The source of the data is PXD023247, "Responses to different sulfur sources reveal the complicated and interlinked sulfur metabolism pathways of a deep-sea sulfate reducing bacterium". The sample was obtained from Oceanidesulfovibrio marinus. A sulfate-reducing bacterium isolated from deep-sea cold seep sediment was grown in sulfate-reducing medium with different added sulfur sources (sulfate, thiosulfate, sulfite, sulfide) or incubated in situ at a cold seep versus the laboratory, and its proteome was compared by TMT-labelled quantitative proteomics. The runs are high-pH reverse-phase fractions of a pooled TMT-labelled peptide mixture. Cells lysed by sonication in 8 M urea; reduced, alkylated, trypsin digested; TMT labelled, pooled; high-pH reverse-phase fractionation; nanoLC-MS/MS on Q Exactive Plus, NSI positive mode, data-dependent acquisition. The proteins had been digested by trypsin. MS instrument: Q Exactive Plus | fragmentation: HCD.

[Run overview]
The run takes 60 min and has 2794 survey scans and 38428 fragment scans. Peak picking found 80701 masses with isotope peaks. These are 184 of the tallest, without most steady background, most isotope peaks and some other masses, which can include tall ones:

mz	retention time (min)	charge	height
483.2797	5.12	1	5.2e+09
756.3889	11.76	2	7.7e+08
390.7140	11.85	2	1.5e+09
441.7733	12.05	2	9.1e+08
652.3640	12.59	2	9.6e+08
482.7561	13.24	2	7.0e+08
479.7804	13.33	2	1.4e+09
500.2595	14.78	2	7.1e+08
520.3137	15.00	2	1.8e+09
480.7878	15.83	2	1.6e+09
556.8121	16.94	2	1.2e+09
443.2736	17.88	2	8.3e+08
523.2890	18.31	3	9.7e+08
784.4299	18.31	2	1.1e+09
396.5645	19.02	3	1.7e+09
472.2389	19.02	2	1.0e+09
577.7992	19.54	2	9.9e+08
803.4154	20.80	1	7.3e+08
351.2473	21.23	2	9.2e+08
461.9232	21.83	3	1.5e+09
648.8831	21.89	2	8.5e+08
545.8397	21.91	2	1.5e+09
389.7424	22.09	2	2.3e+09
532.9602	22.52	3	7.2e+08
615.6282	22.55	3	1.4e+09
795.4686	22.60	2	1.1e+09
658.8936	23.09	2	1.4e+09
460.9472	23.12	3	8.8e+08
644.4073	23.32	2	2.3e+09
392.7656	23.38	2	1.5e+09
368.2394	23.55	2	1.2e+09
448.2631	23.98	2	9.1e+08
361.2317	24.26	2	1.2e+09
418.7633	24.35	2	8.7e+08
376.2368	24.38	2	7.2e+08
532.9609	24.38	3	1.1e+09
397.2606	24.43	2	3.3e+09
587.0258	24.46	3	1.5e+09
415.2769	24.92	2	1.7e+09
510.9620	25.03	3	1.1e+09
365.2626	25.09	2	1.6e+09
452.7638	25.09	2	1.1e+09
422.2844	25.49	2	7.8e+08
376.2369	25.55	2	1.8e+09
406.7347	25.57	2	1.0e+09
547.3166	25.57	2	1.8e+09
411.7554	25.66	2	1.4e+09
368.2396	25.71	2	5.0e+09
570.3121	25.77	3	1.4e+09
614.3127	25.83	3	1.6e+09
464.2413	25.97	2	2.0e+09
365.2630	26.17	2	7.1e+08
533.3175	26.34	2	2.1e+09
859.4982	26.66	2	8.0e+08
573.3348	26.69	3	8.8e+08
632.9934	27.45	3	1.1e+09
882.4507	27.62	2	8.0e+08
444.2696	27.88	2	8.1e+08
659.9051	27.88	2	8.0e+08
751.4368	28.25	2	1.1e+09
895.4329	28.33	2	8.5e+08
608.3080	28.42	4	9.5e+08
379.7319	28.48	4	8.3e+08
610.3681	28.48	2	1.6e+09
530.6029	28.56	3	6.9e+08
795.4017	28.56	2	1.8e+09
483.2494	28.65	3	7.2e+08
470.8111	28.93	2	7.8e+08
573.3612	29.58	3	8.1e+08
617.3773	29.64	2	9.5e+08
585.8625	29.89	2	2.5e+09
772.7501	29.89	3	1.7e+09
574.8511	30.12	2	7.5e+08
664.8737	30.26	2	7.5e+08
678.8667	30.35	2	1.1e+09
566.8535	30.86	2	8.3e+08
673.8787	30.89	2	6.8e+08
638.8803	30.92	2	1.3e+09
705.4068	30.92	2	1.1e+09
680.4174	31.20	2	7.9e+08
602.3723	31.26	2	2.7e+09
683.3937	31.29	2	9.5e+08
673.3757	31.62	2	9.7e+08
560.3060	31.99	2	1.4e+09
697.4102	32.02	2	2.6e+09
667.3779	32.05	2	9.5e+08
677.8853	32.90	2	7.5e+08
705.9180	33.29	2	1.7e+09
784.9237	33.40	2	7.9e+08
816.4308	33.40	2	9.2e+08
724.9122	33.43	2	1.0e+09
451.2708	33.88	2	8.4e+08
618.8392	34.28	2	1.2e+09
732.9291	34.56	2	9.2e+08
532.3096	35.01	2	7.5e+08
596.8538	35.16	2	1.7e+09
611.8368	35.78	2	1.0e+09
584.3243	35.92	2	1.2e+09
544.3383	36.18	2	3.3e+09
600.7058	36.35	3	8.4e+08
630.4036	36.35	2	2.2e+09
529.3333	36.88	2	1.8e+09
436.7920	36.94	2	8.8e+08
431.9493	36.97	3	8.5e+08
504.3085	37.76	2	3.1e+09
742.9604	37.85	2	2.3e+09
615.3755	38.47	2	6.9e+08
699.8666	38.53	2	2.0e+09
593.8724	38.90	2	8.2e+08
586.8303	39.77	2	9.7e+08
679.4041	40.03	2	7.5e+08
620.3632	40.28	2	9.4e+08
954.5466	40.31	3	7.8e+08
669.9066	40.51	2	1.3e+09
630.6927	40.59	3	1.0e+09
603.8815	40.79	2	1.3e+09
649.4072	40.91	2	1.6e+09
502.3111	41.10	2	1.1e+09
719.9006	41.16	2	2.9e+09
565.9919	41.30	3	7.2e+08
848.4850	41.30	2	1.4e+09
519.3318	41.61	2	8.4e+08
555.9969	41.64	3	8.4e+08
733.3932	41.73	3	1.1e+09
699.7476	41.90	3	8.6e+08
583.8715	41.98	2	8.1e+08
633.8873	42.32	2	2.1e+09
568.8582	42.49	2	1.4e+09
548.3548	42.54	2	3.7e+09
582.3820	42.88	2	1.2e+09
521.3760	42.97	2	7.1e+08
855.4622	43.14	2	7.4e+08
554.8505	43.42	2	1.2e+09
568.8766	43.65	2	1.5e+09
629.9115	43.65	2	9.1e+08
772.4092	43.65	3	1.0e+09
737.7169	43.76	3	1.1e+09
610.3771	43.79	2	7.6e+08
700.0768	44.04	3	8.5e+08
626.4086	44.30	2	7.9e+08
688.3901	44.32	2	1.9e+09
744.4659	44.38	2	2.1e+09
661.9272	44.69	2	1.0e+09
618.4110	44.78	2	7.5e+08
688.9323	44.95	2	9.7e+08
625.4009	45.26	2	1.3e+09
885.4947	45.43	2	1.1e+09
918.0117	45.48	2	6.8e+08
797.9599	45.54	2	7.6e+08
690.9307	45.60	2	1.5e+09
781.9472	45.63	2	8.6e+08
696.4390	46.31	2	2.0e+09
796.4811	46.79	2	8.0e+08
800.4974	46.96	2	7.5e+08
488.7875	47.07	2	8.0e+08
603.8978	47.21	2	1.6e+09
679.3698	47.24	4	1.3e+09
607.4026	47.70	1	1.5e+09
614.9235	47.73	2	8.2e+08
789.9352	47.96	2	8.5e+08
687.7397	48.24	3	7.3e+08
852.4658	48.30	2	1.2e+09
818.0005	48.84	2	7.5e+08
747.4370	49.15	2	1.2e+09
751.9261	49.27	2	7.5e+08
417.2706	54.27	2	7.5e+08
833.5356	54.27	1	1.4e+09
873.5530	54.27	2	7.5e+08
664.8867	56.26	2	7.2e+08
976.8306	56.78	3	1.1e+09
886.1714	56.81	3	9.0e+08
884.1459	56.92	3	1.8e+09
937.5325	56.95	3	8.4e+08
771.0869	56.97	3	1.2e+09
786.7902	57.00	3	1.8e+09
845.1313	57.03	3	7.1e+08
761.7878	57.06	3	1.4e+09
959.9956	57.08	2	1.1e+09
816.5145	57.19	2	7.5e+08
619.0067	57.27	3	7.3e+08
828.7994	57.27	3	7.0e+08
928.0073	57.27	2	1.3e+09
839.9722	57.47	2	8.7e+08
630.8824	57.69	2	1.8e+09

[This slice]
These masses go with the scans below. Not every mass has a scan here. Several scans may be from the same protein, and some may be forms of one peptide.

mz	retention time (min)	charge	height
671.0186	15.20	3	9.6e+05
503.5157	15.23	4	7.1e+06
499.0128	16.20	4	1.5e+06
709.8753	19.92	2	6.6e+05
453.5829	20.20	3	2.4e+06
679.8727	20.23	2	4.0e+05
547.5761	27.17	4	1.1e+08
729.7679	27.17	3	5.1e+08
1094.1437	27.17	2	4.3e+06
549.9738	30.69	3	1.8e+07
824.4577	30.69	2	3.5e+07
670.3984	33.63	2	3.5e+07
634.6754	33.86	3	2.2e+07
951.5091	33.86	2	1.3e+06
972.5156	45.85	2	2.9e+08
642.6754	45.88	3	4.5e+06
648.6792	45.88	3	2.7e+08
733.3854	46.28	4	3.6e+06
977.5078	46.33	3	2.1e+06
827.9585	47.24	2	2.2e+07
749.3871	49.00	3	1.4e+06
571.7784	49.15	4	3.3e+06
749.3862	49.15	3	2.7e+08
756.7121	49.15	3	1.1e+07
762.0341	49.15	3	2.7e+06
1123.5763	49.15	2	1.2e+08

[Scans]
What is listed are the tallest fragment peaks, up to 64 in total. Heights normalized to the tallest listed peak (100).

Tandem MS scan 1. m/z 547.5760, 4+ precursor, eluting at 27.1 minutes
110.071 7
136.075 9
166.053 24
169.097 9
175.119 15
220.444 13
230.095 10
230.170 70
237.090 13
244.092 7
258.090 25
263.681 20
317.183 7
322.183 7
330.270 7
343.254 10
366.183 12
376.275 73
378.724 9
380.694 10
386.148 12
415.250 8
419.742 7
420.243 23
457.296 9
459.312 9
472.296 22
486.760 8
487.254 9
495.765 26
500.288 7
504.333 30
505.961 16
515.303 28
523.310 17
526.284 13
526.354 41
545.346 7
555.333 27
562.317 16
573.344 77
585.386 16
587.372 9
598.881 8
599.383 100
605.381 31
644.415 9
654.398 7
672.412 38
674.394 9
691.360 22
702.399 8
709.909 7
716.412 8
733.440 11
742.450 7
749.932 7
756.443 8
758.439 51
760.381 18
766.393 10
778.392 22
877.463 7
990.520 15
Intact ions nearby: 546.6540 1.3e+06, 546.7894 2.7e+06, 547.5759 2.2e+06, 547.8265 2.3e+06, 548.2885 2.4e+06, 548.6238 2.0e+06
Fragment assignments: 169.097 -> internal PA | 230.095 -> internal PC(+57.02)-CO | 230.170 -> whole tag | 258.090 -> internal PC(+57.02) | 343.254 -> b(1) | 376.275 -> y(1) | 386.148 -> internal PC(+57.02)Q | 472.296 -> b(2) | 486.760 -> y(6)-H2O²⁺ | 487.254 -> y(6)-NH3²⁺ | 495.765 -> y(6)²⁺ | 504.333 -> y(2) | 505.961 -> y(9)³⁺ | 526.354 -> internal PAK(+229.16) | 545.346 -> a(3) | 555.333 -> b(3)-H2O | 573.344 -> b(3) | 587.372 -> y(3)-H2O | 599.383 -> b(7)²⁺ | 605.381 -> y(3) | 644.415 -> a(4) | 654.398 -> b(4)-H2O | 672.412 -> b(4) | 674.394 -> y(7)²⁺ | 709.909 -> y(8)²⁺ | 716.412 -> y(4)-NH3 | 733.440 -> y(4) | 749.932 -> y(9)-NH3²⁺ | 758.439 -> y(9)²⁺ | 990.520 -> y(6)
Assignment: (+229.16)-LETVPAK(+229.16)PC(+57.02)QTQK(+229.16)
Chance of being right: 99%
Runners-up: -
Another precursor seems to contribute: (+229.16)-AGGFESVDQM(+15.99)K(+229.16) (3+), giving 415.250 -> b(3) | 523.310 -> y(2) | 562.317 -> b(4) | 691.360 -> b(5) | 766.393 -> y(4) | 778.392 -> b(6) | 877.463 -> b(7)

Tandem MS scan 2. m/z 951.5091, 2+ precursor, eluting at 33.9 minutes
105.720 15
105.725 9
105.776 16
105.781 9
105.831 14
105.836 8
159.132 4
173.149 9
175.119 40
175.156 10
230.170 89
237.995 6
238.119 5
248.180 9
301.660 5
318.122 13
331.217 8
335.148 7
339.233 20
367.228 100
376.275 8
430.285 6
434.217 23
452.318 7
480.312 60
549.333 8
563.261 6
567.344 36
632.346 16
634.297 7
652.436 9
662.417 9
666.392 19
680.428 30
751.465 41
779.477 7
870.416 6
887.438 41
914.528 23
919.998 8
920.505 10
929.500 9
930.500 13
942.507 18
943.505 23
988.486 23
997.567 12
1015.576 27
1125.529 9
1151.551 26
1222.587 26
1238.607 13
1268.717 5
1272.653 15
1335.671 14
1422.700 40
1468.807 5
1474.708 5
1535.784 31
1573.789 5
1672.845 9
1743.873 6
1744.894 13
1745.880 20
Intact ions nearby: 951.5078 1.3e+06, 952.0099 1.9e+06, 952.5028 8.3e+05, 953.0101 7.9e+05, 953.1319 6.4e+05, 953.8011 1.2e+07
Fragment assignments: 175.119 -> y(1) | 230.170 -> whole tag | 318.122 -> y(2)-NH3 | 335.148 -> y(2) | 339.233 -> a(1) | 367.228 -> b(1) | 434.217 -> y(3) | 452.318 -> a(2) | 480.312 -> b(2) | 549.333 -> b(3)-H2O | 563.261 -> y(4) | 567.344 -> b(3) | 634.297 -> y(5) | 652.436 -> a(4) | 662.417 -> b(4)-H2O | 680.428 -> b(4) | 751.465 -> b(5) | 870.416 -> y(8)-NH3 | 887.438 -> y(8) | 914.528 -> b(6) | 942.507 -> prec-H2O²⁺ | 988.486 -> y(9) | 997.567 -> b(7)-H2O | 1015.576 -> b(7) | 1151.551 -> y(10) | 1222.587 -> y(11) | 1268.717 -> b(10) | 1335.671 -> y(12) | 1422.700 -> y(13) | 1468.807 -> b(12) | 1535.784 -> y(14)
Assignment: (+229.16)-HLSLAYTPGVAEVC(+57.02)R
Chance of being right: 99%
Runners-up: -

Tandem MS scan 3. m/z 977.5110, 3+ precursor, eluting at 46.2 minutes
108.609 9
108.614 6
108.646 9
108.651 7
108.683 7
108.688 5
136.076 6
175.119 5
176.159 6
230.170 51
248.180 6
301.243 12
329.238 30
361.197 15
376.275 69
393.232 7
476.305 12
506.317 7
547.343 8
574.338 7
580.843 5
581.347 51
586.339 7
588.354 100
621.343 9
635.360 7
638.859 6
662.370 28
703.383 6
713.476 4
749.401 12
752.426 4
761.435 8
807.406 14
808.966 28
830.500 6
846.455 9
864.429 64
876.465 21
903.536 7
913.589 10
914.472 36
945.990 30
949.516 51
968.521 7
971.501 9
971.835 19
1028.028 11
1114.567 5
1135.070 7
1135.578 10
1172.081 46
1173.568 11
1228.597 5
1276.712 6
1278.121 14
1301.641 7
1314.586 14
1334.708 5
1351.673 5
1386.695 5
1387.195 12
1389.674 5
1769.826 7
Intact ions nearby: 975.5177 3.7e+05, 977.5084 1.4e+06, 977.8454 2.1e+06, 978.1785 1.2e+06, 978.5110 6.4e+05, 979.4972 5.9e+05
Fragment assignments: 136.076 -> imm(Y) | 230.170 -> whole tag | 301.243 -> a(1) | 329.238 -> b(1) | 376.275 -> y(1) | 476.305 -> b(2) | 547.343 -> b(3) | 574.338 -> internal DTK(+229.16) | 581.347 -> y(6)²⁺ | 588.354 -> y(3) | 638.859 -> y(7)²⁺ | 662.370 -> b(4) | 703.383 -> y(4) | 752.426 -> y(9)²⁺ | 761.435 -> b(5) | 808.966 -> y(10)²⁺ | 876.465 -> b(6) | 971.501 -> prec-H2O³⁺ | 971.835 -> prec-NH3³⁺ | 1028.028 -> y(13)²⁺ | 1114.567 -> b(15)²⁺ | 1135.070 -> y(15)²⁺ | 1135.578 -> y(15)²⁺ iso1 | 1172.081 -> b(16)²⁺ | 1276.712 -> y(7) | 1278.121 -> b(18)²⁺ | 1301.641 -> y(18)²⁺ | 1314.586 -> b(9) | 1769.826 -> b(13)
Assignment: (+229.16)-VFADVDC(+57.02)YDLNIDTK(+229.16)DPDK(+229.16)
Chance of being right: 99%
Runners-up: -

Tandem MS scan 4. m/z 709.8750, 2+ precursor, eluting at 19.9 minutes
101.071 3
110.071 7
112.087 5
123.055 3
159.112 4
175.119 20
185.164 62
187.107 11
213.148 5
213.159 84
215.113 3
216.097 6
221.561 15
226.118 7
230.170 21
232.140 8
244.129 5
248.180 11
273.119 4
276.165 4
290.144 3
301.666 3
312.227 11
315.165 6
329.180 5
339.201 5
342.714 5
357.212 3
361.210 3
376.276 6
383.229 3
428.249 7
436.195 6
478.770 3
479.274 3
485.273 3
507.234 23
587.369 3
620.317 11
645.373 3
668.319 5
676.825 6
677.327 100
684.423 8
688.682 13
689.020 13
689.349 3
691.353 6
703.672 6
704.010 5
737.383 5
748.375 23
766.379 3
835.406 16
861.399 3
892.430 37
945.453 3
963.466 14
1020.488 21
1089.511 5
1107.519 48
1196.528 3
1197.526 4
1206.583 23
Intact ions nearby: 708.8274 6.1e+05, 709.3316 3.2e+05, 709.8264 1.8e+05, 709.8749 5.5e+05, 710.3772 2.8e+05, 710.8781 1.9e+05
Fragment assignments: 112.087 -> imm(R-NH3) | 159.112 -> internal VS-CO | 175.119 -> y(1) | 185.164 -> a(2) | 187.107 -> internal VS | 213.159 -> b(2) | 216.097 -> internal SGA | 226.118 -> internal VSG-H2O | 244.129 -> internal VSG | 273.119 -> internal SGAG | 276.165 -> y(2) | 312.227 -> b(3) | 315.165 -> internal VSGA | 329.180 -> internal SGAI | 436.195 -> y(3) | 507.234 -> y(4) | 620.317 -> y(5) | 691.353 -> y(6) | 748.375 -> y(7) | 835.406 -> y(8) | 892.430 -> y(9) | 945.453 -> y(10)-H2O | 963.466 -> y(10) | 1020.488 -> y(11) | 1089.511 -> y(12)-H2O | 1107.519 -> y(12) | 1206.583 -> y(13)
Assignment: LVVSGAGSGAIAC(+57.02)TR
Chance of being right: 99%
Runners-up: -

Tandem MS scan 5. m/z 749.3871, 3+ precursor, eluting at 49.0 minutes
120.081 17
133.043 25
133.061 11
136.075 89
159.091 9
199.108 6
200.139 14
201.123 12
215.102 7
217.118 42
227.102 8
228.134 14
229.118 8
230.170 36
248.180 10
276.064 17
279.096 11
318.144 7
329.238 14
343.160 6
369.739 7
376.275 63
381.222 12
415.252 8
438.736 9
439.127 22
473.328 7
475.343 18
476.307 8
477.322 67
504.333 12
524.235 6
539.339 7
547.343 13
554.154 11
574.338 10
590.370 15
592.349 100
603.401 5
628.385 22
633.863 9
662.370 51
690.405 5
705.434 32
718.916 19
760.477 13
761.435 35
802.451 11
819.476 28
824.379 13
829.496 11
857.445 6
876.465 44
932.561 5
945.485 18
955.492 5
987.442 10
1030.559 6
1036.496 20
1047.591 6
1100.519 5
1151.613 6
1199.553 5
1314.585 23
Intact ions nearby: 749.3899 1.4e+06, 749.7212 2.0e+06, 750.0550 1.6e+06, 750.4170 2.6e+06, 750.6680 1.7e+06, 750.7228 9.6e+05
Relative to scan 3, this peptide measures about 684.37 Da lighter. Shared peaks include scan 3's b(1), b(2), b(3), b(4), b(5), b(6), b(9) and y(1). Shifted by that mass: scan 3's y(7) to 592.349 (y(3) here).
Fragment assignments: 120.081 -> imm(F) | 133.043 -> imm(C(cam)) | 136.075 -> imm(Y) | 200.139 -> internal LN-CO | 201.123 -> internal DL-CO | 215.102 -> internal DV | 228.134 -> internal LN | 229.118 -> internal DL | 230.170 -> whole tag | 276.064 -> internal DC(+57.02) | 279.096 -> internal YD | 329.238 -> b(1) | 343.160 -> internal DLN | 376.275 -> y(1) | 439.127 -> internal DC(+57.02)Y | 476.307 -> b(2) | 477.322 -> y(2) | 547.343 -> b(3) | 554.154 -> internal DC(+57.02)YD | 574.338 -> y(3)-H2O | 592.349 -> y(3) | 662.370 -> b(4) | 705.434 -> y(4) | 761.435 -> b(5) | 802.451 -> y(5)-NH3 | 819.476 -> y(5) | 876.465 -> b(6) | 932.561 -> y(6) | 1030.559 -> y(7)-NH3 | 1036.496 -> b(7) | 1047.591 -> y(7) | 1199.553 -> b(8) | 1314.585 -> b(9)
Assignment: (+229.16)-VFADVDC(+57.02)YDLNIDTK(+229.16)
Chance of being right: 99%
Runners-up: -

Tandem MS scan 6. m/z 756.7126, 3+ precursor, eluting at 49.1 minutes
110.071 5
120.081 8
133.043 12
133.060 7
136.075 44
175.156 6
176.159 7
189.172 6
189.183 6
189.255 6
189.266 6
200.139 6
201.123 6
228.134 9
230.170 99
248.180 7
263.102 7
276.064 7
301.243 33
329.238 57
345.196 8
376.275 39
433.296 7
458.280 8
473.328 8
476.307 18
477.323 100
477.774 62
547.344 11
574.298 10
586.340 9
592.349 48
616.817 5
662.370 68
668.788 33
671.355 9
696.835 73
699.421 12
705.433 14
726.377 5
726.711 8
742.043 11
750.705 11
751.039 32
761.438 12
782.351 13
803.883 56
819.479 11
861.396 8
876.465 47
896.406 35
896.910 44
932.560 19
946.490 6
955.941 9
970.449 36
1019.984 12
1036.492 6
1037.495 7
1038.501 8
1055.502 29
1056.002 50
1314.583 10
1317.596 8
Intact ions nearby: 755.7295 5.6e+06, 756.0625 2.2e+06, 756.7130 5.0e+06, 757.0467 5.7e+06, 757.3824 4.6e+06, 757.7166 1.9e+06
Against scan 5, the neutral mass is about 21.98 Da heavier. Shared peaks include scan 5's b(6), b(7), y(1), y(2), y(3), y(4), y(5) and y(6).
Fragment assignments: 120.081 -> imm(F) | 133.043 -> imm(C(cam)) | 136.075 -> imm(Y) | 200.139 -> internal LN-CO | 228.134 -> internal LN | 230.170 -> whole tag | 276.064 -> internal DC(+57.02) | 301.243 -> a(1) | 329.238 -> b(1) | 376.275 -> y(1) | 476.307 -> b(2) | 477.323 -> y(2) | 547.344 -> b(3) | 592.349 -> y(3) | 616.817 -> y(8)²⁺ | 662.370 -> b(4) | 696.835 -> y(9)²⁺ | 705.433 -> y(4) | 750.705 -> prec-H2O³⁺ | 751.039 -> prec-NH3³⁺ | 761.438 -> b(5) | 803.883 -> y(11)²⁺ | 819.479 -> y(5) | 861.396 -> y(12)²⁺ | 876.465 -> b(6) | 896.910 -> y(13)²⁺ | 932.560 -> y(6) | 970.449 -> y(14)²⁺ | 1036.492 -> b(7) | 1037.495 -> b(7) iso1 | 1038.501 -> b(7) iso2
Assignment: (+229.16)-VFADVDC(+57.02)YDLNIDTK(+229.16) + a sodium ion in place of a proton (+21.982 Da) (site open)
Chance of being right: 90%
Runners-up: -

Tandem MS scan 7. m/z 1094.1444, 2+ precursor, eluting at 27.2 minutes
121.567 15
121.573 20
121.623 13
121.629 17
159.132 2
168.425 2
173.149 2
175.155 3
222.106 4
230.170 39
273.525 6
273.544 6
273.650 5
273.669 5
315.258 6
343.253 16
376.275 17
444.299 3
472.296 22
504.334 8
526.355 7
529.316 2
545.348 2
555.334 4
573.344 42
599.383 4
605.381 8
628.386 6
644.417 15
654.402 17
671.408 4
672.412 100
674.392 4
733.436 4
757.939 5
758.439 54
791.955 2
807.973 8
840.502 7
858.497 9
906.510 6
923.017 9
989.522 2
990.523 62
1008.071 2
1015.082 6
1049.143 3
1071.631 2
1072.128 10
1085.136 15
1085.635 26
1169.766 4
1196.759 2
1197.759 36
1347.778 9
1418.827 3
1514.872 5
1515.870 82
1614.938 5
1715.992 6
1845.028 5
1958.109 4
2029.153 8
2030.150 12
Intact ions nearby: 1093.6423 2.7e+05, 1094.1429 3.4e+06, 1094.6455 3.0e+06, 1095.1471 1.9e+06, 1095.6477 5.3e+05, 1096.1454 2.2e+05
The same neutral mass as scan 1, at another charge and at about the same time. Shared peaks include that scan's b(7)²⁺, y(1), y(2), y(3), y(4), y(6), y(7)²⁺ and y(9)²⁺.
Fragment assignments: 230.170 -> whole tag | 315.258 -> a(1) | 343.253 -> b(1) | 376.275 -> y(1) | 444.299 -> a(2) | 472.296 -> b(2) | 504.334 -> y(2) | 526.355 -> internal PAK(+229.16) | 545.348 -> a(3) | 555.334 -> b(3)-H2O | 573.344 -> b(3) | 599.383 -> b(7)²⁺ | 605.381 -> y(3) | 644.417 -> a(4) | 654.402 -> b(4)-H2O | 672.412 -> b(4) | 674.392 -> y(7)²⁺ | 733.436 -> y(4) | 758.439 -> y(9)²⁺ | 791.955 -> b(10)²⁺ | 807.973 -> y(10)²⁺ | 840.502 -> b(6) | 858.497 -> y(11)²⁺ | 906.510 -> b(12)²⁺ | 923.017 -> y(12)²⁺ | 990.523 -> y(6) | 1085.136 -> prec-H2O²⁺ | 1085.635 -> prec-NH3²⁺ | 1169.766 -> a(7) | 1197.759 -> b(7) | 1347.778 -> y(7) | 1418.827 -> y(8) | 1515.870 -> y(9) | 1614.938 -> y(10) | 1715.992 -> y(11) | 1845.028 -> y(12)
Assignment: (+229.16)-LETVPAK(+229.16)PC(+57.02)QTQK(+229.16)
Chance of being right: 99%
Runners-up: -

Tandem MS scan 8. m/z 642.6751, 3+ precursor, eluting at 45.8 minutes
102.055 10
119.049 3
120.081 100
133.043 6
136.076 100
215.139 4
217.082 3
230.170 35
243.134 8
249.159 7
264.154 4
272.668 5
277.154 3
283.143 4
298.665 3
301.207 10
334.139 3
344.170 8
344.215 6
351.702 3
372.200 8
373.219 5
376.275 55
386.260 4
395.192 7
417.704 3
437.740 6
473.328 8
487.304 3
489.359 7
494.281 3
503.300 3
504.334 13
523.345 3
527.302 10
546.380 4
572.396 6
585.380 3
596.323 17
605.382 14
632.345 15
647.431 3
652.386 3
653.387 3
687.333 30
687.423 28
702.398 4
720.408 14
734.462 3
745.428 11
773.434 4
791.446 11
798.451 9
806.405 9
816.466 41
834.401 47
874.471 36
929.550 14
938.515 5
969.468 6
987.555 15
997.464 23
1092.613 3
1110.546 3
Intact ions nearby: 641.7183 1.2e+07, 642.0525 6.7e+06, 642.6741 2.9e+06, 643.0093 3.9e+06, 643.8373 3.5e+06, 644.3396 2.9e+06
Fragment assignments: 102.055 -> imm(E) | 120.081 -> imm(F) | 133.043 -> imm(C(cam)) | 136.076 -> imm(Y) | 215.139 -> internal IE-CO | 230.170 -> whole tag | 243.134 -> internal IE | 249.159 -> internal YI-CO | 277.154 -> internal YI | 301.207 -> b(1) | 344.215 -> y(4)²⁺ | 376.275 -> y(1) | 489.359 -> y(2) | 527.302 -> b(3) | 572.396 -> y(3) | 687.333 -> b(4) | 687.423 -> y(4) | 798.451 -> y(5)-H2O | 806.405 -> a(5) | 816.466 -> y(5) | 834.401 -> b(5) | 929.550 -> y(6) | 969.468 -> a(6) | 997.464 -> b(6) | 1092.613 -> y(7) | 1110.546 -> b(7)
Assignment: (+229.16)-APEC(+57.02)FYIEDT(-18.01)LK(+229.16)
Chance of being right: 80%
Runners-up: (+229.16)-APEC(+57.02)FYIED(-18.01)TLK(+229.16) [10%]
Too few site-determining ions to place the modification firmly.

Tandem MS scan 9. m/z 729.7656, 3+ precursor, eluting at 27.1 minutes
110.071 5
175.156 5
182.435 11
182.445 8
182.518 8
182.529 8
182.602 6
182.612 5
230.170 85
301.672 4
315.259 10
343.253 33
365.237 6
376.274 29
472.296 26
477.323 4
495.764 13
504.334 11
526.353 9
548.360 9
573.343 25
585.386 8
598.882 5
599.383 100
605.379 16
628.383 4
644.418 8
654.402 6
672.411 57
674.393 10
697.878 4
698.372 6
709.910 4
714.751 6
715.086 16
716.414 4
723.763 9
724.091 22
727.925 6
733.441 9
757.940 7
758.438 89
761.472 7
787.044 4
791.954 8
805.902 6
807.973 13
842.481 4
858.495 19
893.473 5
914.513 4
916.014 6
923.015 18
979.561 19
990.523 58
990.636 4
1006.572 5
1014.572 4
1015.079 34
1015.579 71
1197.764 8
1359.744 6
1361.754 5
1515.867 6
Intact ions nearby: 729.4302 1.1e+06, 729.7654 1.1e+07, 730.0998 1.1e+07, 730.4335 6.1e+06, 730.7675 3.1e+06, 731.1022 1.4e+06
The same neutral mass as scan 1, at another charge and at about the same time. Recurring here: that scan's y(2), y(3), y(4), y(6), y(6)²⁺, y(7)²⁺, y(8)²⁺ and y(9)²⁺.
Fragment assignments: 230.170 -> whole tag | 315.259 -> a(1) | 343.253 -> b(1) | 376.274 -> y(1) | 472.296 -> b(2) | 495.764 -> y(6)²⁺ | 504.334 -> y(2) | 526.353 -> internal PAK(+229.16) | 573.343 -> b(3) | 599.383 -> b(7)²⁺ | 605.379 -> y(3) | 644.418 -> a(4) | 654.402 -> b(4)-H2O | 672.411 -> b(4) | 674.393 -> y(7)²⁺ | 709.910 -> y(8)²⁺ | 716.414 -> y(4)-NH3 | 723.763 -> prec-H2O³⁺ | 724.091 -> prec-NH3³⁺ | 727.925 -> b(9)²⁺ | 733.441 -> y(4) | 758.438 -> y(9)²⁺ | 791.954 -> b(10)²⁺ | 807.973 -> y(10)²⁺ | 842.481 -> b(11)²⁺ | 858.495 -> y(11)²⁺ | 893.473 -> y(5) | 923.015 -> y(12)²⁺ | 990.523 -> y(6) | 1197.764 -> b(7) | 1515.867 -> y(9)
Assignment: (+229.16)-LETVPAK(+229.16)PC(+57.02)QTQK(+229.16)
Chance of being right: 99%
Runners-up: -

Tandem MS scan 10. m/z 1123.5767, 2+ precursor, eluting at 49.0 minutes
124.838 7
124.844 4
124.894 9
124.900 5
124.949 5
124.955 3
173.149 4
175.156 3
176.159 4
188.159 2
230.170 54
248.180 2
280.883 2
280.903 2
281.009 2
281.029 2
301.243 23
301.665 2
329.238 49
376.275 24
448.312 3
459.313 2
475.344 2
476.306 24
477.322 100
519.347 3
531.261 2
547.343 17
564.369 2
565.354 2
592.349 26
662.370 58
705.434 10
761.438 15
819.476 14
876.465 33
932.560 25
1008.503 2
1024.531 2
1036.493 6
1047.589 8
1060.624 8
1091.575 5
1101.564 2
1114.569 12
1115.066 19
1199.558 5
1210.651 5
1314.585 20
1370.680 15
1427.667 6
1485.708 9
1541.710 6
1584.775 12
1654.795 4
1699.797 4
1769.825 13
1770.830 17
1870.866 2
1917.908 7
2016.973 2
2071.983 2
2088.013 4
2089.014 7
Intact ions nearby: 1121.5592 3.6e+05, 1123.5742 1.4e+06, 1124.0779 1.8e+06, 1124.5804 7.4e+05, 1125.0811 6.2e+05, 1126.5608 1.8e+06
Same neutral mass as scan 5, in a different charge state and at about the same time. Shared peaks include scan 5's b(9), y(1), y(2), y(3), y(4), y(5), y(6) and y(7).
Fragment assignments: 230.170 -> whole tag | 301.243 -> a(1) | 329.238 -> b(1) | 376.275 -> y(1) | 448.312 -> a(2) | 459.313 -> y(2)-H2O | 476.306 -> b(2) | 477.322 -> y(2) | 519.347 -> a(3) | 547.343 -> b(3) | 592.349 -> y(3) | 662.370 -> b(4) | 705.434 -> y(4) | 761.438 -> b(5) | 819.476 -> y(5) | 876.465 -> b(6) | 932.560 -> y(6) | 1008.503 -> a(7) | 1036.493 -> b(7) | 1047.589 -> y(7) | 1114.569 -> prec-H2O²⁺ | 1115.066 -> prec-NH3²⁺ | 1199.558 -> b(8) | 1210.651 -> y(8) | 1314.585 -> b(9) | 1370.680 -> y(9) | 1427.667 -> b(10) | 1485.708 -> y(10) | 1541.710 -> b(11) | 1584.775 -> y(11) | 1654.795 -> b(12) | 1699.797 -> y(12) | 1769.825 -> b(13) | 1770.830 -> y(13) | 1870.866 -> b(14) | 1917.908 -> y(14)
Assignment: (+229.16)-VFADVDC(+57.02)YDLNIDTK(+229.16)
Chance of being right: 99%
Runners-up: -

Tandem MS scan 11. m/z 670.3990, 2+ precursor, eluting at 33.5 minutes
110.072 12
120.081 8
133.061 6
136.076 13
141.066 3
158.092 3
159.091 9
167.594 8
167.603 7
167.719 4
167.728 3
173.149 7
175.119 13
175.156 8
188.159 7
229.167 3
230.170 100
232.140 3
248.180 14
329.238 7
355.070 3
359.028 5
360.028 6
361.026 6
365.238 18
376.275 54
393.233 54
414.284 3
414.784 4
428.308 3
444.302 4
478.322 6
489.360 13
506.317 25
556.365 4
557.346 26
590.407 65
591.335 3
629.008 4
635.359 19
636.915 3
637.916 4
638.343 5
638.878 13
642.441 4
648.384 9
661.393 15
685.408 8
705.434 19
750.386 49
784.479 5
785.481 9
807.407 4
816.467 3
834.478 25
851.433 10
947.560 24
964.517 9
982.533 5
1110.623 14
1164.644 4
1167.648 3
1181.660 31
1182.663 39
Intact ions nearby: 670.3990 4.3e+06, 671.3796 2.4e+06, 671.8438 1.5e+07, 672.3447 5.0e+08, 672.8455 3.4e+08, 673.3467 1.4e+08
Fragment assignments: 136.076 -> imm(Y) | 230.170 -> whole tag | 365.238 -> a(1) | 376.275 -> y(1) | 393.233 -> b(1) | 478.322 -> a(2) | 489.360 -> y(2) | 506.317 -> b(2) | 590.407 -> y(3) | 635.359 -> b(3) | 661.393 -> prec-H2O²⁺ | 705.434 -> y(4) | 750.386 -> b(4) | 816.467 -> y(5)-H2O | 834.478 -> y(5) | 851.433 -> b(5) | 947.560 -> y(6) | 964.517 -> b(6)
Assignment: (+229.16)-YIEDTLK(+229.16)
Chance of being right: 99%
Runners-up: -

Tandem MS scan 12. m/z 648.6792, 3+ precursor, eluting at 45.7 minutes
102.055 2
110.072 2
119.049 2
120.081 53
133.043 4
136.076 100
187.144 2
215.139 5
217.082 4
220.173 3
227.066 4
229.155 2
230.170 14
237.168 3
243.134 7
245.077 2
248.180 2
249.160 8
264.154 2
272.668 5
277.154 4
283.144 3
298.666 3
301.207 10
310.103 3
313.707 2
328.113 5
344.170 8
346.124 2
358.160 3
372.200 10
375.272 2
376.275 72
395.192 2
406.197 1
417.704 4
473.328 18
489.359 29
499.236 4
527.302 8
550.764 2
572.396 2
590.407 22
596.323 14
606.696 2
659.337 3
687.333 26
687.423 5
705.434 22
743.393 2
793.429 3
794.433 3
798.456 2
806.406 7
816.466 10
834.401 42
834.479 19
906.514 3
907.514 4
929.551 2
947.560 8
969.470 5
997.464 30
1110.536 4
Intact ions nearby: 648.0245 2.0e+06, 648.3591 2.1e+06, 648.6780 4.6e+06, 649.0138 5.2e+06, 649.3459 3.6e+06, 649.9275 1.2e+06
Against scan 11, the neutral mass is about 604.23 Da heavier. Shared peaks include scan 11's y(1), y(2), y(3), y(4), y(5) and y(6). Moved by the same mass: scan 11's b(1) to 997.464 (b(6) here).
Fragment assignments: 102.055 -> imm(E) | 120.081 -> imm(F) | 133.043 -> imm(C(cam)) | 136.076 -> imm(Y) | 187.144 -> internal TL-CO | 215.139 -> internal TL | 217.082 -> internal DT | 227.066 -> internal ED-H2O | 230.170 -> whole tag | 243.134 -> internal IE | 245.077 -> internal ED | 249.160 -> internal YI-CO | 277.154 -> internal YI | 301.207 -> b(1) | 328.113 -> internal EDT-H2O | 346.124 -> internal EDT | 358.160 -> internal IED | 376.275 -> y(1) | 406.197 -> internal YIE | 489.359 -> y(2) | 527.302 -> b(3) | 572.396 -> y(3)-H2O | 590.407 -> y(3) | 659.337 -> a(4) | 687.333 -> b(4) | 687.423 -> y(4)-H2O | 705.434 -> y(4) | 806.406 -> a(5) | 816.466 -> y(5)-H2O | 834.401 -> b(5) | 834.479 -> y(5) | 929.551 -> y(6)-H2O | 947.560 -> y(6) | 969.470 -> a(6) | 997.464 -> b(6)
Assignment: (+229.16)-APEC(+57.02)FYIEDTLK(+229.16)
Chance of being right: 99%
Runners-up: -

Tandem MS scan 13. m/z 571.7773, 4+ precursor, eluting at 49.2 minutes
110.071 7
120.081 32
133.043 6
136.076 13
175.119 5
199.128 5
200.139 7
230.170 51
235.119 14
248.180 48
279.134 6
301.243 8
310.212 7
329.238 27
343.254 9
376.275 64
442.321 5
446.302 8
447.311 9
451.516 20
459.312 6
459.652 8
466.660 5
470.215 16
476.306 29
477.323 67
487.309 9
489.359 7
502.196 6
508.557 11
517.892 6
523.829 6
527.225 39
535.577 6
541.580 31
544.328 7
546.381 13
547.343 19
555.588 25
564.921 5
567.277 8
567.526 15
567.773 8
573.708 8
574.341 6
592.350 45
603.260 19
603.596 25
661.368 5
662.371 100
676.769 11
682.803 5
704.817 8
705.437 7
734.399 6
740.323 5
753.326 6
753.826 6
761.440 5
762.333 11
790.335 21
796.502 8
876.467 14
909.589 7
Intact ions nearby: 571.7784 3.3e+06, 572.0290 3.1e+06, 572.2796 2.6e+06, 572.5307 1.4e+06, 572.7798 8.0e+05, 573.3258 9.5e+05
Against scan 5, this peptide measures about 37.94 Da heavier. The peaks in common include scan 5's b(3), b(4), b(5), b(6), y(1), y(2), y(3) and y(4).
Fragment assignments: 120.081 -> imm(F) | 133.043 -> imm(C(cam)) | 136.076 -> imm(Y) | 230.170 -> whole tag | 301.243 -> a(1) | 329.238 -> b(1) | 376.275 -> y(1) | 459.312 -> y(2)-H2O | 476.306 -> b(2) | 477.323 -> y(2) | 547.343 -> b(3) | 567.277 -> prec-H2O⁴⁺ | 567.526 -> prec-NH3⁴⁺ | 567.773 -> prec-NH3⁴⁺ iso1 | 574.341 -> y(3)-H2O | 592.350 -> y(3) | 662.371 -> b(4) | 704.817 -> y(9)²⁺ | 705.437 -> y(4) | 753.326 -> y(10)-H2O²⁺ | 753.826 -> y(10)-H2O²⁺ iso1 | 761.440 -> b(5) | 762.333 -> y(10)²⁺ | 876.467 -> b(6)
Assignment: (+229.16)-VFADVDC(+57.02)YDLNIDTK(+229.16), carrying a calcium ion in place of two protons (+37.947 Da) at an undetermined site
Chance of being right: 90%
Runners-up: -

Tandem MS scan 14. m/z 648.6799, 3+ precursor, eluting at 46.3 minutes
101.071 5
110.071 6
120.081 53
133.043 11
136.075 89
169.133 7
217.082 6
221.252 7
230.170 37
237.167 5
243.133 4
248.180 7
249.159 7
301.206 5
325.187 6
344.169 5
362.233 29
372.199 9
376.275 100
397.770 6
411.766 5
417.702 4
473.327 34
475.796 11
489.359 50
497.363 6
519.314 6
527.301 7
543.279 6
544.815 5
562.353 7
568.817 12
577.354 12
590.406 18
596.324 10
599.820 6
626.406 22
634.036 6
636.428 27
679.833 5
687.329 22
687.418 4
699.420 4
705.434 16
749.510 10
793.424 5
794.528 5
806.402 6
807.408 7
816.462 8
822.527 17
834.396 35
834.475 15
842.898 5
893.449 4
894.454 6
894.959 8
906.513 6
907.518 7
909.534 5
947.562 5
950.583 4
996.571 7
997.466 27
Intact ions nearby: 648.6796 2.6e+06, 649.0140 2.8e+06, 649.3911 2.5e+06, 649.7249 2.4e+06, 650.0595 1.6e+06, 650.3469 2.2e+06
Same precursor as scan 12. The peaks in common include scan 12's b(5), b(6), y(1), y(2), y(3), y(4), y(5) and y(6).
Fragment assignments: 120.081 -> imm(F) | 133.043 -> imm(C(cam)) | 136.075 -> imm(Y) | 217.082 -> internal DT | 230.170 -> whole tag | 243.133 -> internal IE | 301.206 -> b(1) | 376.275 -> y(1) | 489.359 -> y(2) | 527.301 -> b(3) | 590.406 -> y(3) | 687.329 -> b(4) | 687.418 -> y(4)-H2O | 705.434 -> y(4) | 806.402 -> a(5) | 816.462 -> y(5)-H2O | 834.396 -> b(5) | 834.475 -> y(5) | 947.562 -> y(6) | 997.466 -> b(6)
Assignment: (+229.16)-APEC(+57.02)FYIEDTLK(+229.16)
Chance of being right: 99%
Runners-up: -

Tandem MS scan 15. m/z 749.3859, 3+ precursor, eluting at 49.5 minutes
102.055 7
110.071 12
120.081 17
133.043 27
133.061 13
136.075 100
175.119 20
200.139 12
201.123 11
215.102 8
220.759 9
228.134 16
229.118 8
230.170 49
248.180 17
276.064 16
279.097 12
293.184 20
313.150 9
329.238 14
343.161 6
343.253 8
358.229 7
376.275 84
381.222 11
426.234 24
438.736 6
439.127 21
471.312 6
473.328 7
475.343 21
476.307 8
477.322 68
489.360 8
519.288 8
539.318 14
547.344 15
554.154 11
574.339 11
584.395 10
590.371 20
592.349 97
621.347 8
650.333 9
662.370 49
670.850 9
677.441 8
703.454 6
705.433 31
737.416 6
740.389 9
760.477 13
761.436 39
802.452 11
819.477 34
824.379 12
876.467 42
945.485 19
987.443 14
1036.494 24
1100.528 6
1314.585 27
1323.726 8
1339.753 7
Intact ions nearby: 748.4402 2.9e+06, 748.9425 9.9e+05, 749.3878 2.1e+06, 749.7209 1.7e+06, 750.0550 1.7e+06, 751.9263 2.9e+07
The same neutral mass as scan 10, at another charge. Recurring here: scan 10's b(6), b(7), b(9), y(1), y(2), y(3), y(4) and y(5).
Fragment assignments: 120.081 -> imm(F) | 133.043 -> imm(C(cam)) | 136.075 -> imm(Y) | 200.139 -> internal LN-CO | 201.123 -> internal DL-CO | 215.102 -> internal DV | 228.134 -> internal LN | 229.118 -> internal DL | 230.170 -> whole tag | 276.064 -> internal DC(+57.02) | 279.097 -> internal YD | 329.238 -> b(1) | 343.161 -> internal DLN | 376.275 -> y(1) | 439.127 -> internal DC(+57.02)Y | 476.307 -> b(2) | 477.322 -> y(2) | 547.344 -> b(3) | 554.154 -> internal DC(+57.02)YD | 574.339 -> y(3)-H2O | 592.349 -> y(3) | 662.370 -> b(4) | 705.433 -> y(4) | 761.436 -> b(5) | 802.452 -> y(5)-NH3 | 819.477 -> y(5) | 876.467 -> b(6) | 1036.494 -> b(7) | 1314.585 -> b(9)
Assignment: (+229.16)-VFADVDC(+57.02)YDLNIDTK(+229.16)
Chance of being right: 99%
Runners-up: -

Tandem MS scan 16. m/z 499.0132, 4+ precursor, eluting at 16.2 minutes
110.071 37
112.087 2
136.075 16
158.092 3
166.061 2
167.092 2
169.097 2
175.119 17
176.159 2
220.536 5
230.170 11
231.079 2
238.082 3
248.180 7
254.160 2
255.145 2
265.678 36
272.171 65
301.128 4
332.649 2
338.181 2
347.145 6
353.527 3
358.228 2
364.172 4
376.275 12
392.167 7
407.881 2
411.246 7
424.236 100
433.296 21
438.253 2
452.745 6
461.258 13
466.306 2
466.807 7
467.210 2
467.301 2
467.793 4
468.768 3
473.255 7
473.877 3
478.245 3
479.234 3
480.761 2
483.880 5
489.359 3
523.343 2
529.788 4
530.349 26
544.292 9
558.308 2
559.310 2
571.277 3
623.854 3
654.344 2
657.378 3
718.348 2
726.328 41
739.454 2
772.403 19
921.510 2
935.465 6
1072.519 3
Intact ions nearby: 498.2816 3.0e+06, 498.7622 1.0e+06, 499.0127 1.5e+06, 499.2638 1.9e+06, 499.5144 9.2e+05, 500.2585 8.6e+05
Fragment assignments: 110.071 -> imm(H) | 136.075 -> imm(Y) | 230.170 -> whole tag | 265.678 -> y(3)²⁺ | 353.527 -> y(8)³⁺ | 358.228 -> b(1) | 376.275 -> y(1) | 392.167 -> internal HS(-18.01)QG | 407.881 -> y(9)³⁺ | 433.296 -> y(2) | 452.745 -> y(7)-NH3²⁺ | 461.258 -> y(7)²⁺ | 473.255 -> b(2) | 529.788 -> y(8)²⁺ | 530.349 -> y(3) | 544.292 -> b(3) | 571.277 -> b(8)²⁺ | 657.378 -> b(4) | 772.403 -> b(5) | 921.510 -> y(7) | 935.465 -> b(6) | 1072.519 -> b(7)
Assignment: (+229.16)-QDALDYHS(-18.01)QGHPGK(+229.16)
Chance of being right: 90%
Runners-up: -

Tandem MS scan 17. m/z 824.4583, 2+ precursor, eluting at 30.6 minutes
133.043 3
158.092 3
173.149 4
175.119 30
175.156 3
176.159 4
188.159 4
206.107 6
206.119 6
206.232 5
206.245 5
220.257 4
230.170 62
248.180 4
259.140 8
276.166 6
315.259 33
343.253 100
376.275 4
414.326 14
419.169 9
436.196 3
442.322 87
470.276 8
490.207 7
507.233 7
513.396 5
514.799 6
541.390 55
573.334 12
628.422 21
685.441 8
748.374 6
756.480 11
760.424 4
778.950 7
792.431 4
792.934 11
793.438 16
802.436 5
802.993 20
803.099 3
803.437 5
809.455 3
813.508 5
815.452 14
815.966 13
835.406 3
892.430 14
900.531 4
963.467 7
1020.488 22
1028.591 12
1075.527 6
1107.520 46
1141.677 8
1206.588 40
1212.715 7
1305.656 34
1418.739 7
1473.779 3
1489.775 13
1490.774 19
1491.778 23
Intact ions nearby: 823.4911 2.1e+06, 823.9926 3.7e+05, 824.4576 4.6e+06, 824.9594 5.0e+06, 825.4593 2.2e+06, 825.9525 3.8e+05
Relative to scan 4, the neutral mass is about 229.17 Da heavier. The peaks in common include scan 4's y(4), y(7), y(8), y(9), y(10), y(11), y(12) and y(13). Shifted by that mass: scan 4's b(2) to 442.322, b(3) to 541.390.
Fragment assignments: 133.043 -> imm(C(cam)) | 158.092 -> y(1)-NH3 | 175.119 -> y(1) | 230.170 -> whole tag | 259.140 -> y(2)-NH3 | 276.166 -> y(2) | 315.259 -> a(1) | 343.253 -> b(1) | 414.326 -> a(2) | 419.169 -> y(3)-NH3 | 436.196 -> y(3) | 442.322 -> b(2) | 490.207 -> y(4)-NH3 | 507.233 -> y(4) | 513.396 -> a(3) | 541.390 -> b(3) | 628.422 -> b(4) | 685.441 -> b(5) | 748.374 -> y(7) | 756.480 -> b(6) | 813.508 -> b(7) | 815.452 -> prec-H2O²⁺ | 835.406 -> y(8) | 892.430 -> y(9) | 900.531 -> b(8) | 963.467 -> y(10) | 1020.488 -> y(11) | 1028.591 -> b(10) | 1107.520 -> y(12) | 1141.677 -> b(11) | 1206.588 -> y(13) | 1212.715 -> b(12) | 1305.656 -> y(14) | 1473.779 -> b(14)
Assignment: (+229.16)-LVVSGAGSGAIAC(+57.02)TR
Chance of being right: 99%
Runners-up: -

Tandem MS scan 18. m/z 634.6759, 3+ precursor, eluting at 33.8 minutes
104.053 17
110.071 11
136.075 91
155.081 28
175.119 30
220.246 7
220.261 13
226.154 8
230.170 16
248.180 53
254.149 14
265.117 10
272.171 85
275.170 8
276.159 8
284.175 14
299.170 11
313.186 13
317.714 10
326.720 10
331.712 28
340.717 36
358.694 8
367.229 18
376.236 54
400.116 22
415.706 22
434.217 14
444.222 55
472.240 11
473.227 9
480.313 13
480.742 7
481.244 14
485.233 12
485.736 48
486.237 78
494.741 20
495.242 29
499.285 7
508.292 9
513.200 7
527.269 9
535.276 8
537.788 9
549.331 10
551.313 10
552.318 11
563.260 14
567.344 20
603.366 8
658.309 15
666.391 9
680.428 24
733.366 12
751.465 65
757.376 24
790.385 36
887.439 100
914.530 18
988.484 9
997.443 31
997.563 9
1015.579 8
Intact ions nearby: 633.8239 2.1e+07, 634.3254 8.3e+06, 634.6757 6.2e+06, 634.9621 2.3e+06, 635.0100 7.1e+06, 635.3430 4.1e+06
Same neutral mass as scan 2, in a different charge state and at about the same time. Recurring here: that scan's b(5), b(6), b(7), y(1), y(3), y(4), y(8) and y(9).
Fragment assignments: 110.071 -> imm(H) | 136.075 -> imm(Y) | 155.081 -> internal PG | 175.119 -> y(1) | 230.170 -> whole tag | 254.149 -> internal PGV | 265.117 -> internal YT | 275.170 -> b(3)-H2O²⁺ | 284.175 -> b(3)²⁺ | 331.712 -> b(4)-H2O²⁺ | 340.717 -> b(4)²⁺ | 367.229 -> b(1) | 376.236 -> b(5)²⁺ | 434.217 -> y(3) | 444.222 -> y(8)²⁺ | 480.313 -> b(2) | 486.237 -> y(9)-NH3²⁺ | 494.741 -> y(9)²⁺ | 499.285 -> b(7)-H2O²⁺ | 508.292 -> b(7)²⁺ | 549.331 -> b(3)-H2O | 563.260 -> y(4) | 567.344 -> b(3) | 680.428 -> b(4) | 733.366 -> y(6) | 751.465 -> b(5) | 790.385 -> y(7) | 887.439 -> y(8) | 914.530 -> b(6) | 988.484 -> y(9) | 997.563 -> b(7)-H2O | 1015.579 -> b(7)
Assignment: (+229.16)-HLSLAYTPGVAEVC(+57.02)R
Chance of being right: 99%
Runners-up: -

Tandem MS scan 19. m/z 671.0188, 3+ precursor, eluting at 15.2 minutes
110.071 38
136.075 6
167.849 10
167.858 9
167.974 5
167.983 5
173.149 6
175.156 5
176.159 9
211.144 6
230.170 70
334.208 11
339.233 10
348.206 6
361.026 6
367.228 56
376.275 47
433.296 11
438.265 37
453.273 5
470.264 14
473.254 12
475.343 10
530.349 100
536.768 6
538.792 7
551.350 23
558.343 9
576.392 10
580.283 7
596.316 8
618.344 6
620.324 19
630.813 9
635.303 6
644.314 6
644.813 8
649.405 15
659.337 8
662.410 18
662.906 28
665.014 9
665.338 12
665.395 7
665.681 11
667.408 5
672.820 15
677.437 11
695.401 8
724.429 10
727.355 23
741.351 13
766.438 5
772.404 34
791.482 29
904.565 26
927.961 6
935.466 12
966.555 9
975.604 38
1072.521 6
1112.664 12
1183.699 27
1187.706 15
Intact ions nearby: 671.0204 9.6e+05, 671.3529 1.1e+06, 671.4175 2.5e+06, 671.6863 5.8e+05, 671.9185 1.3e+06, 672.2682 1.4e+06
Compared with scan 16, this peptide measures about 18.01 Da heavier. Shared peaks include scan 16's b(2), b(5), b(6), b(7), y(1), y(2) and y(3). Moved by the same mass, divided by the ion's charge: scan 16's b(8)²⁺ to 580.283, y(7)²⁺ to 470.264, y(8)²⁺ to 538.792.
Fragment assignments: 110.071 -> imm(H) | 136.075 -> imm(Y) | 230.170 -> whole tag | 334.208 -> y(4)²⁺ | 376.275 -> y(1) | 433.296 -> y(2) | 470.264 -> y(7)²⁺ | 473.254 -> b(2) | 530.349 -> y(3) | 536.768 -> b(7)²⁺ | 538.792 -> y(8)²⁺ | 580.283 -> b(8)²⁺ | 620.324 -> y(9)²⁺ | 635.303 -> b(9)-H2O²⁺ | 644.314 -> b(9)²⁺ | 644.813 -> b(9)²⁺ iso1 | 665.014 -> prec-H2O³⁺ | 665.338 -> prec-NH3³⁺ | 667.408 -> y(4) | 672.820 -> b(10)²⁺ | 724.429 -> y(5) | 741.351 -> b(11)²⁺ | 772.404 -> b(5) | 935.466 -> b(6) | 1072.521 -> b(7)
Assignment: (+229.16)-QDALDYHSQGHPGK(+229.16)
Chance of being right: 99%
Runners-up: -
Another precursor seems to contribute: (+229.16)-HAINTTVK(+229.16) (2+), giving 438.265 -> b(2) | 475.343 -> y(2) | 551.350 -> b(3) | 576.392 -> y(3) | 665.395 -> b(4) | 677.437 -> y(4) | 766.438 -> b(5) | 791.482 -> y(5) | 904.565 -> y(6) | 966.555 -> b(7) | 975.604 -> y(7)

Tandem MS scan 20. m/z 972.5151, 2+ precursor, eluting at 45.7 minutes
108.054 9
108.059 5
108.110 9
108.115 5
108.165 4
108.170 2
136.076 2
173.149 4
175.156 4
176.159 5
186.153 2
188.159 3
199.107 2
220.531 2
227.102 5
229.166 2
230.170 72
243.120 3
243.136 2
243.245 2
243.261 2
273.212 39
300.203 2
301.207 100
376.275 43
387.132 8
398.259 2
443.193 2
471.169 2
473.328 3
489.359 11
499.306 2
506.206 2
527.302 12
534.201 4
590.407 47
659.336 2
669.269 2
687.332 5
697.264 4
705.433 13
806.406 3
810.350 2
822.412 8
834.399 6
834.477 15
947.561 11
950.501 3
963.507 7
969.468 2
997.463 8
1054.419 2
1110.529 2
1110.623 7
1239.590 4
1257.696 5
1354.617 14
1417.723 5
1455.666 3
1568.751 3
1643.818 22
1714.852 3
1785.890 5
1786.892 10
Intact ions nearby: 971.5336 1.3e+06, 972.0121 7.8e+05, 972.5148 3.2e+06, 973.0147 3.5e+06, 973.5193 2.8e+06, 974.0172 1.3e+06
Same neutral mass as scan 12, at another charge and at about the same time. The peaks in common include scan 12's b(5), b(6), y(1), y(2), y(3), y(4), y(5) and y(6).
Fragment assignments: 136.076 -> imm(Y) | 199.107 -> internal PE-CO | 227.102 -> internal PE | 230.170 -> whole tag | 243.136 -> internal IE | 273.212 -> a(1) | 301.207 -> b(1) | 376.275 -> y(1) | 387.132 -> internal PEC(+57.02) | 398.259 -> b(2) | 471.169 -> internal C(+57.02)FY | 489.359 -> y(2) | 499.306 -> a(3) | 527.302 -> b(3) | 534.201 -> internal PEC(+57.02)F | 590.407 -> y(3) | 659.336 -> a(4) | 687.332 -> b(4) | 697.264 -> internal PEC(+57.02)FY | 705.433 -> y(4) | 806.406 -> a(5) | 810.350 -> internal PEC(+57.02)FYI | 822.412 -> y(11)²⁺ | 834.399 -> b(5) | 834.477 -> y(5) | 947.561 -> y(6) | 963.507 -> prec-H2O²⁺ | 969.468 -> a(6) | 997.463 -> b(6) | 1110.623 -> y(7) | 1239.590 -> b(8) | 1257.696 -> y(8) | 1354.617 -> b(9) | 1417.723 -> y(9) | 1455.666 -> b(10) | 1568.751 -> b(11) | 1643.818 -> y(11)
Assignment: (+229.16)-APEC(+57.02)FYIEDTLK(+229.16)
Chance of being right: 99%
Runners-up: -

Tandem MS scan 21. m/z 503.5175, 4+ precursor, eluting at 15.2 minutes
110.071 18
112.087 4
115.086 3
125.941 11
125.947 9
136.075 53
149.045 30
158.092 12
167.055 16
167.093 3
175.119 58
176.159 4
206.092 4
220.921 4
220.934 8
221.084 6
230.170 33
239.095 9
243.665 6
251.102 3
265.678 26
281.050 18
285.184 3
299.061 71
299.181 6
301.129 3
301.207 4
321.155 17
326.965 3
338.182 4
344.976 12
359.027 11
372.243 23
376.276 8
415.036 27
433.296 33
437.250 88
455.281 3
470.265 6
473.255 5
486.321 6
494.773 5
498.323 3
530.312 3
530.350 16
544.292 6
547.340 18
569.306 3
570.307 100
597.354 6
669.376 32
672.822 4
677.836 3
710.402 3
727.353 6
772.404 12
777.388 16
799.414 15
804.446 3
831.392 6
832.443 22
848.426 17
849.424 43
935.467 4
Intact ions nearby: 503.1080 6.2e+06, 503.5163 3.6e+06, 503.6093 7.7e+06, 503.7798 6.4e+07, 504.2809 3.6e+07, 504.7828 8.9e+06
Same neutral mass as scan 19, at another charge and at about the same time. Shared peaks include scan 19's b(2), b(5), b(6), b(10)²⁺, y(1), y(2), y(3) and y(7)²⁺.
Fragment assignments: 110.071 -> imm(H) | 136.075 -> imm(Y) | 230.170 -> whole tag | 265.678 -> y(3)²⁺ | 376.276 -> y(1) | 433.296 -> y(2) | 470.265 -> y(7)²⁺ | 473.255 -> b(2) | 530.350 -> y(3) | 544.292 -> b(3) | 672.822 -> b(10)²⁺ | 677.836 -> y(10)²⁺ | 772.404 -> b(5) | 935.467 -> b(6)
Assignment: (+229.16)-QDALDYHSQGHPGK(+229.16)
Chance of being right: 99%
Runners-up: -

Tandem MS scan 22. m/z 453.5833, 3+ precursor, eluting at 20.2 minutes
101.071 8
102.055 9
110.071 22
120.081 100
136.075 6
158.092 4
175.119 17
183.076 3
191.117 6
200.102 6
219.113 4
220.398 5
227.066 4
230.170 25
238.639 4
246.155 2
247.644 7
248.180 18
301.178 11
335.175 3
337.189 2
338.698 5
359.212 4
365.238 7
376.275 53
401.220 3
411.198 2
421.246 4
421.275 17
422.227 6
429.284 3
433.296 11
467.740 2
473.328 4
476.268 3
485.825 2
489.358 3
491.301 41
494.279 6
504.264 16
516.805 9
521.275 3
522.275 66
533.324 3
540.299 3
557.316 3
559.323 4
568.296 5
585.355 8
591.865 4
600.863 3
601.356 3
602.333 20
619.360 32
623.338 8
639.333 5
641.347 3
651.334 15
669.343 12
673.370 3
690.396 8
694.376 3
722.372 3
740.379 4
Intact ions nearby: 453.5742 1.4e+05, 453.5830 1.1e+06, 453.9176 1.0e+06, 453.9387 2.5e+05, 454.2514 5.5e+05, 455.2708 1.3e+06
Fragment assignments: 101.071 -> imm(Q) | 102.055 -> imm(E) | 120.081 -> imm(F) | 136.075 -> imm(Y) | 191.117 -> internal FA-CO | 200.102 -> internal AQ | 219.113 -> internal FA | 230.170 -> whole tag | 246.155 -> y(2)²⁺ | 301.178 -> y(3)-H2O²⁺ | 337.189 -> y(4)-NH3²⁺ | 359.212 -> b(1) | 376.275 -> y(1) | 491.301 -> y(2) | 494.279 -> a(2) | 504.264 -> b(2)-H2O | 522.275 -> b(2) | 602.333 -> y(3)-NH3 | 619.360 -> y(3) | 641.347 -> a(3) | 651.334 -> b(3)-H2O | 669.343 -> b(3) | 673.370 -> y(4)-NH3 | 690.396 -> y(4) | 722.372 -> b(4)-H2O | 740.379 -> b(4)
Assignment: (+229.16)-EYFAQDK(+229.16)
Chance of being right: 99%
Runners-up: -

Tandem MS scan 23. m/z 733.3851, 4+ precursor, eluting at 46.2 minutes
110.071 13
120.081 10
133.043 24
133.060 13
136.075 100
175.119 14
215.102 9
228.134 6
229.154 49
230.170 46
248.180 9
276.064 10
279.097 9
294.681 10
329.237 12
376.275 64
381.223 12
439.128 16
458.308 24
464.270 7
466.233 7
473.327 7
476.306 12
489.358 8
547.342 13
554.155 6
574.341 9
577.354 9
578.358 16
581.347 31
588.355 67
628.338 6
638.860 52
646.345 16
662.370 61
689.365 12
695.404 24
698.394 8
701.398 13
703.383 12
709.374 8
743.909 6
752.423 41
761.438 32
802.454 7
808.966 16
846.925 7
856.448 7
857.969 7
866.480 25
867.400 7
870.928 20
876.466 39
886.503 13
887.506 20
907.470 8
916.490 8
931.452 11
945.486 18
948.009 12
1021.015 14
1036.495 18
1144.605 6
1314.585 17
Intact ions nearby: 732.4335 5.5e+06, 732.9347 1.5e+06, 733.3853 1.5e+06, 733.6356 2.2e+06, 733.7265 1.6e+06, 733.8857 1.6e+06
The same neutral mass as scan 3, at another charge and at about the same time. Recurring here: scan 3's b(9), y(1), y(3), y(4), y(6)²⁺, y(7)²⁺, y(9)²⁺ and y(10)²⁺.
Fragment assignments: 120.081 -> imm(F) | 133.043 -> imm(C(cam)) | 136.075 -> imm(Y) | 215.102 -> internal DV | 228.134 -> internal LN | 230.170 -> whole tag | 276.064 -> internal DC(+57.02) | 279.097 -> internal YD | 294.681 -> y(3)²⁺ | 329.237 -> b(1) | 376.275 -> y(1) | 439.128 -> internal DC(+57.02)Y | 476.306 -> b(2) | 547.342 -> b(3) | 554.155 -> internal DC(+57.02)YD | 574.341 -> internal DTK(+229.16) | 581.347 -> y(6)²⁺ | 588.355 -> y(3) | 638.860 -> y(7)²⁺ | 662.370 -> b(4) | 689.365 -> internal DTK(+229.16)D | 695.404 -> y(8)²⁺ | 703.383 -> y(4) | 743.909 -> y(9)-NH3²⁺ | 752.423 -> y(9)²⁺ | 761.438 -> b(5) | 808.966 -> y(10)²⁺ | 857.969 -> y(11)-NH3²⁺ | 866.480 -> y(11)²⁺ | 876.466 -> b(6) | 948.009 -> y(12)²⁺ | 1036.495 -> b(7) | 1314.585 -> b(9)
Assignment: (+229.16)-VFADVDC(+57.02)YDLNIDTK(+229.16)DPDK(+229.16)
Chance of being right: 99%
Runners-up: -

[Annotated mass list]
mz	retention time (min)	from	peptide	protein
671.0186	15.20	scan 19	(+229.16)-QDALDYHSQGHPGK(+229.16)	Malate dehydrogenase (A0ABX6NIA6)
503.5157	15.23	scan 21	(+229.16)-QDALDYHSQGHPGK(+229.16)	Malate dehydrogenase (A0ABX6NIA6)
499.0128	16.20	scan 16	(+229.16)-QDALDYHS(-18.01)QGHPGK(+229.16)	Malate dehydrogenase (A0ABX6NIA6)
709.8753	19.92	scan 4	LVVSGAGSGAIAC(+57.02)TR	Malate dehydrogenase (A0ABX6NIA6)
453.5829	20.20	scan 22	(+229.16)-EYFAQDK(+229.16)	Malate dehydrogenase (A0ABX6NIA6)
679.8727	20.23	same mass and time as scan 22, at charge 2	(+229.16)-EYFAQDK(+229.16)	Malate dehydrogenase (A0ABX6NIA6)
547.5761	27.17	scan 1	(+229.16)-LETVPAK(+229.16)PC(+57.02)QTQK(+229.16)	Malate dehydrogenase (A0ABX6NIA6)
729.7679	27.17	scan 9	(+229.16)-LETVPAK(+229.16)PC(+57.02)QTQK(+229.16)	Malate dehydrogenase (A0ABX6NIA6)
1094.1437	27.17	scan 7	(+229.16)-LETVPAK(+229.16)PC(+57.02)QTQK(+229.16)	Malate dehydrogenase (A0ABX6NIA6)
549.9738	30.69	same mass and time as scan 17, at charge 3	(+229.16)-LVVSGAGSGAIAC(+57.02)TR	Malate dehydrogenase (A0ABX6NIA6)
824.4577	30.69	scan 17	(+229.16)-LVVSGAGSGAIAC(+57.02)TR	Malate dehydrogenase (A0ABX6NIA6)
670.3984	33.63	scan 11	(+229.16)-YIEDTLK(+229.16)	Malate dehydrogenase (A0ABX6NIA6)
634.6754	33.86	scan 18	(+229.16)-HLSLAYTPGVAEVC(+57.02)R	Malate dehydrogenase (A0ABX6NIA6)
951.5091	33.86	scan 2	(+229.16)-HLSLAYTPGVAEVC(+57.02)R	Malate dehydrogenase (A0ABX6NIA6)
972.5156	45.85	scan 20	(+229.16)-APEC(+57.02)FYIEDTLK(+229.16)	Malate dehydrogenase (A0ABX6NIA6)
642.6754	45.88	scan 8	(+229.16)-APEC(+57.02)FYIEDT(-18.01)LK(+229.16) (site uncertain)	Malate dehydrogenase (A0ABX6NIA6)
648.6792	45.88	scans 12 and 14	(+229.16)-APEC(+57.02)FYIEDTLK(+229.16)	Malate dehydrogenase (A0ABX6NIA6)
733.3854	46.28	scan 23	(+229.16)-VFADVDC(+57.02)YDLNIDTK(+229.16)DPDK(+229.16)	Malate dehydrogenase (A0ABX6NIA6)
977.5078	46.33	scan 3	(+229.16)-VFADVDC(+57.02)YDLNIDTK(+229.16)DPDK(+229.16)	Malate dehydrogenase (A0ABX6NIA6)
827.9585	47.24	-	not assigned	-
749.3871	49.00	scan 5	(+229.16)-VFADVDC(+57.02)YDLNIDTK(+229.16)	Malate dehydrogenase (A0ABX6NIA6)
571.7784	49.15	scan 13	(+229.16)-VFADVDC(+57.02)YDLNIDTK(+229.16) + a calcium ion in place of two protons (+37.947 Da) (site open)	Malate dehydrogenase (A0ABX6NIA6)
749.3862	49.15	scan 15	(+229.16)-VFADVDC(+57.02)YDLNIDTK(+229.16)	Malate dehydrogenase (A0ABX6NIA6)
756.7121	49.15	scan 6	(+229.16)-VFADVDC(+57.02)YDLNIDTK(+229.16) + a sodium ion in place of a proton (+21.982 Da) (site open)	Malate dehydrogenase (A0ABX6NIA6)
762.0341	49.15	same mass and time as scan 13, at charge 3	(+229.16)-VFADVDC(+57.02)YDLNIDTK(+229.16), carrying a calcium ion in place of two protons (+37.947 Da) at an undetermined site	Malate dehydrogenase (A0ABX6NIA6)
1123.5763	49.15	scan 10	(+229.16)-VFADVDC(+57.02)YDLNIDTK(+229.16)	Malate dehydrogenase (A0ABX6NIA6)

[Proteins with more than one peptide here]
- Scans 1, 2, 3, 4, 5, 6, 7, 8, 9, 10, 11, 12, 13, 14, 15, 16, 17, 18, 19, 20, 21, 22 and 23: 9 peptides of Malate dehydrogenase (E8L03_13895, A0ABX6NIA6). These scans cover residues 7-48, 100-118, 140-151, 190-204 and 237-243 of its 440 residues.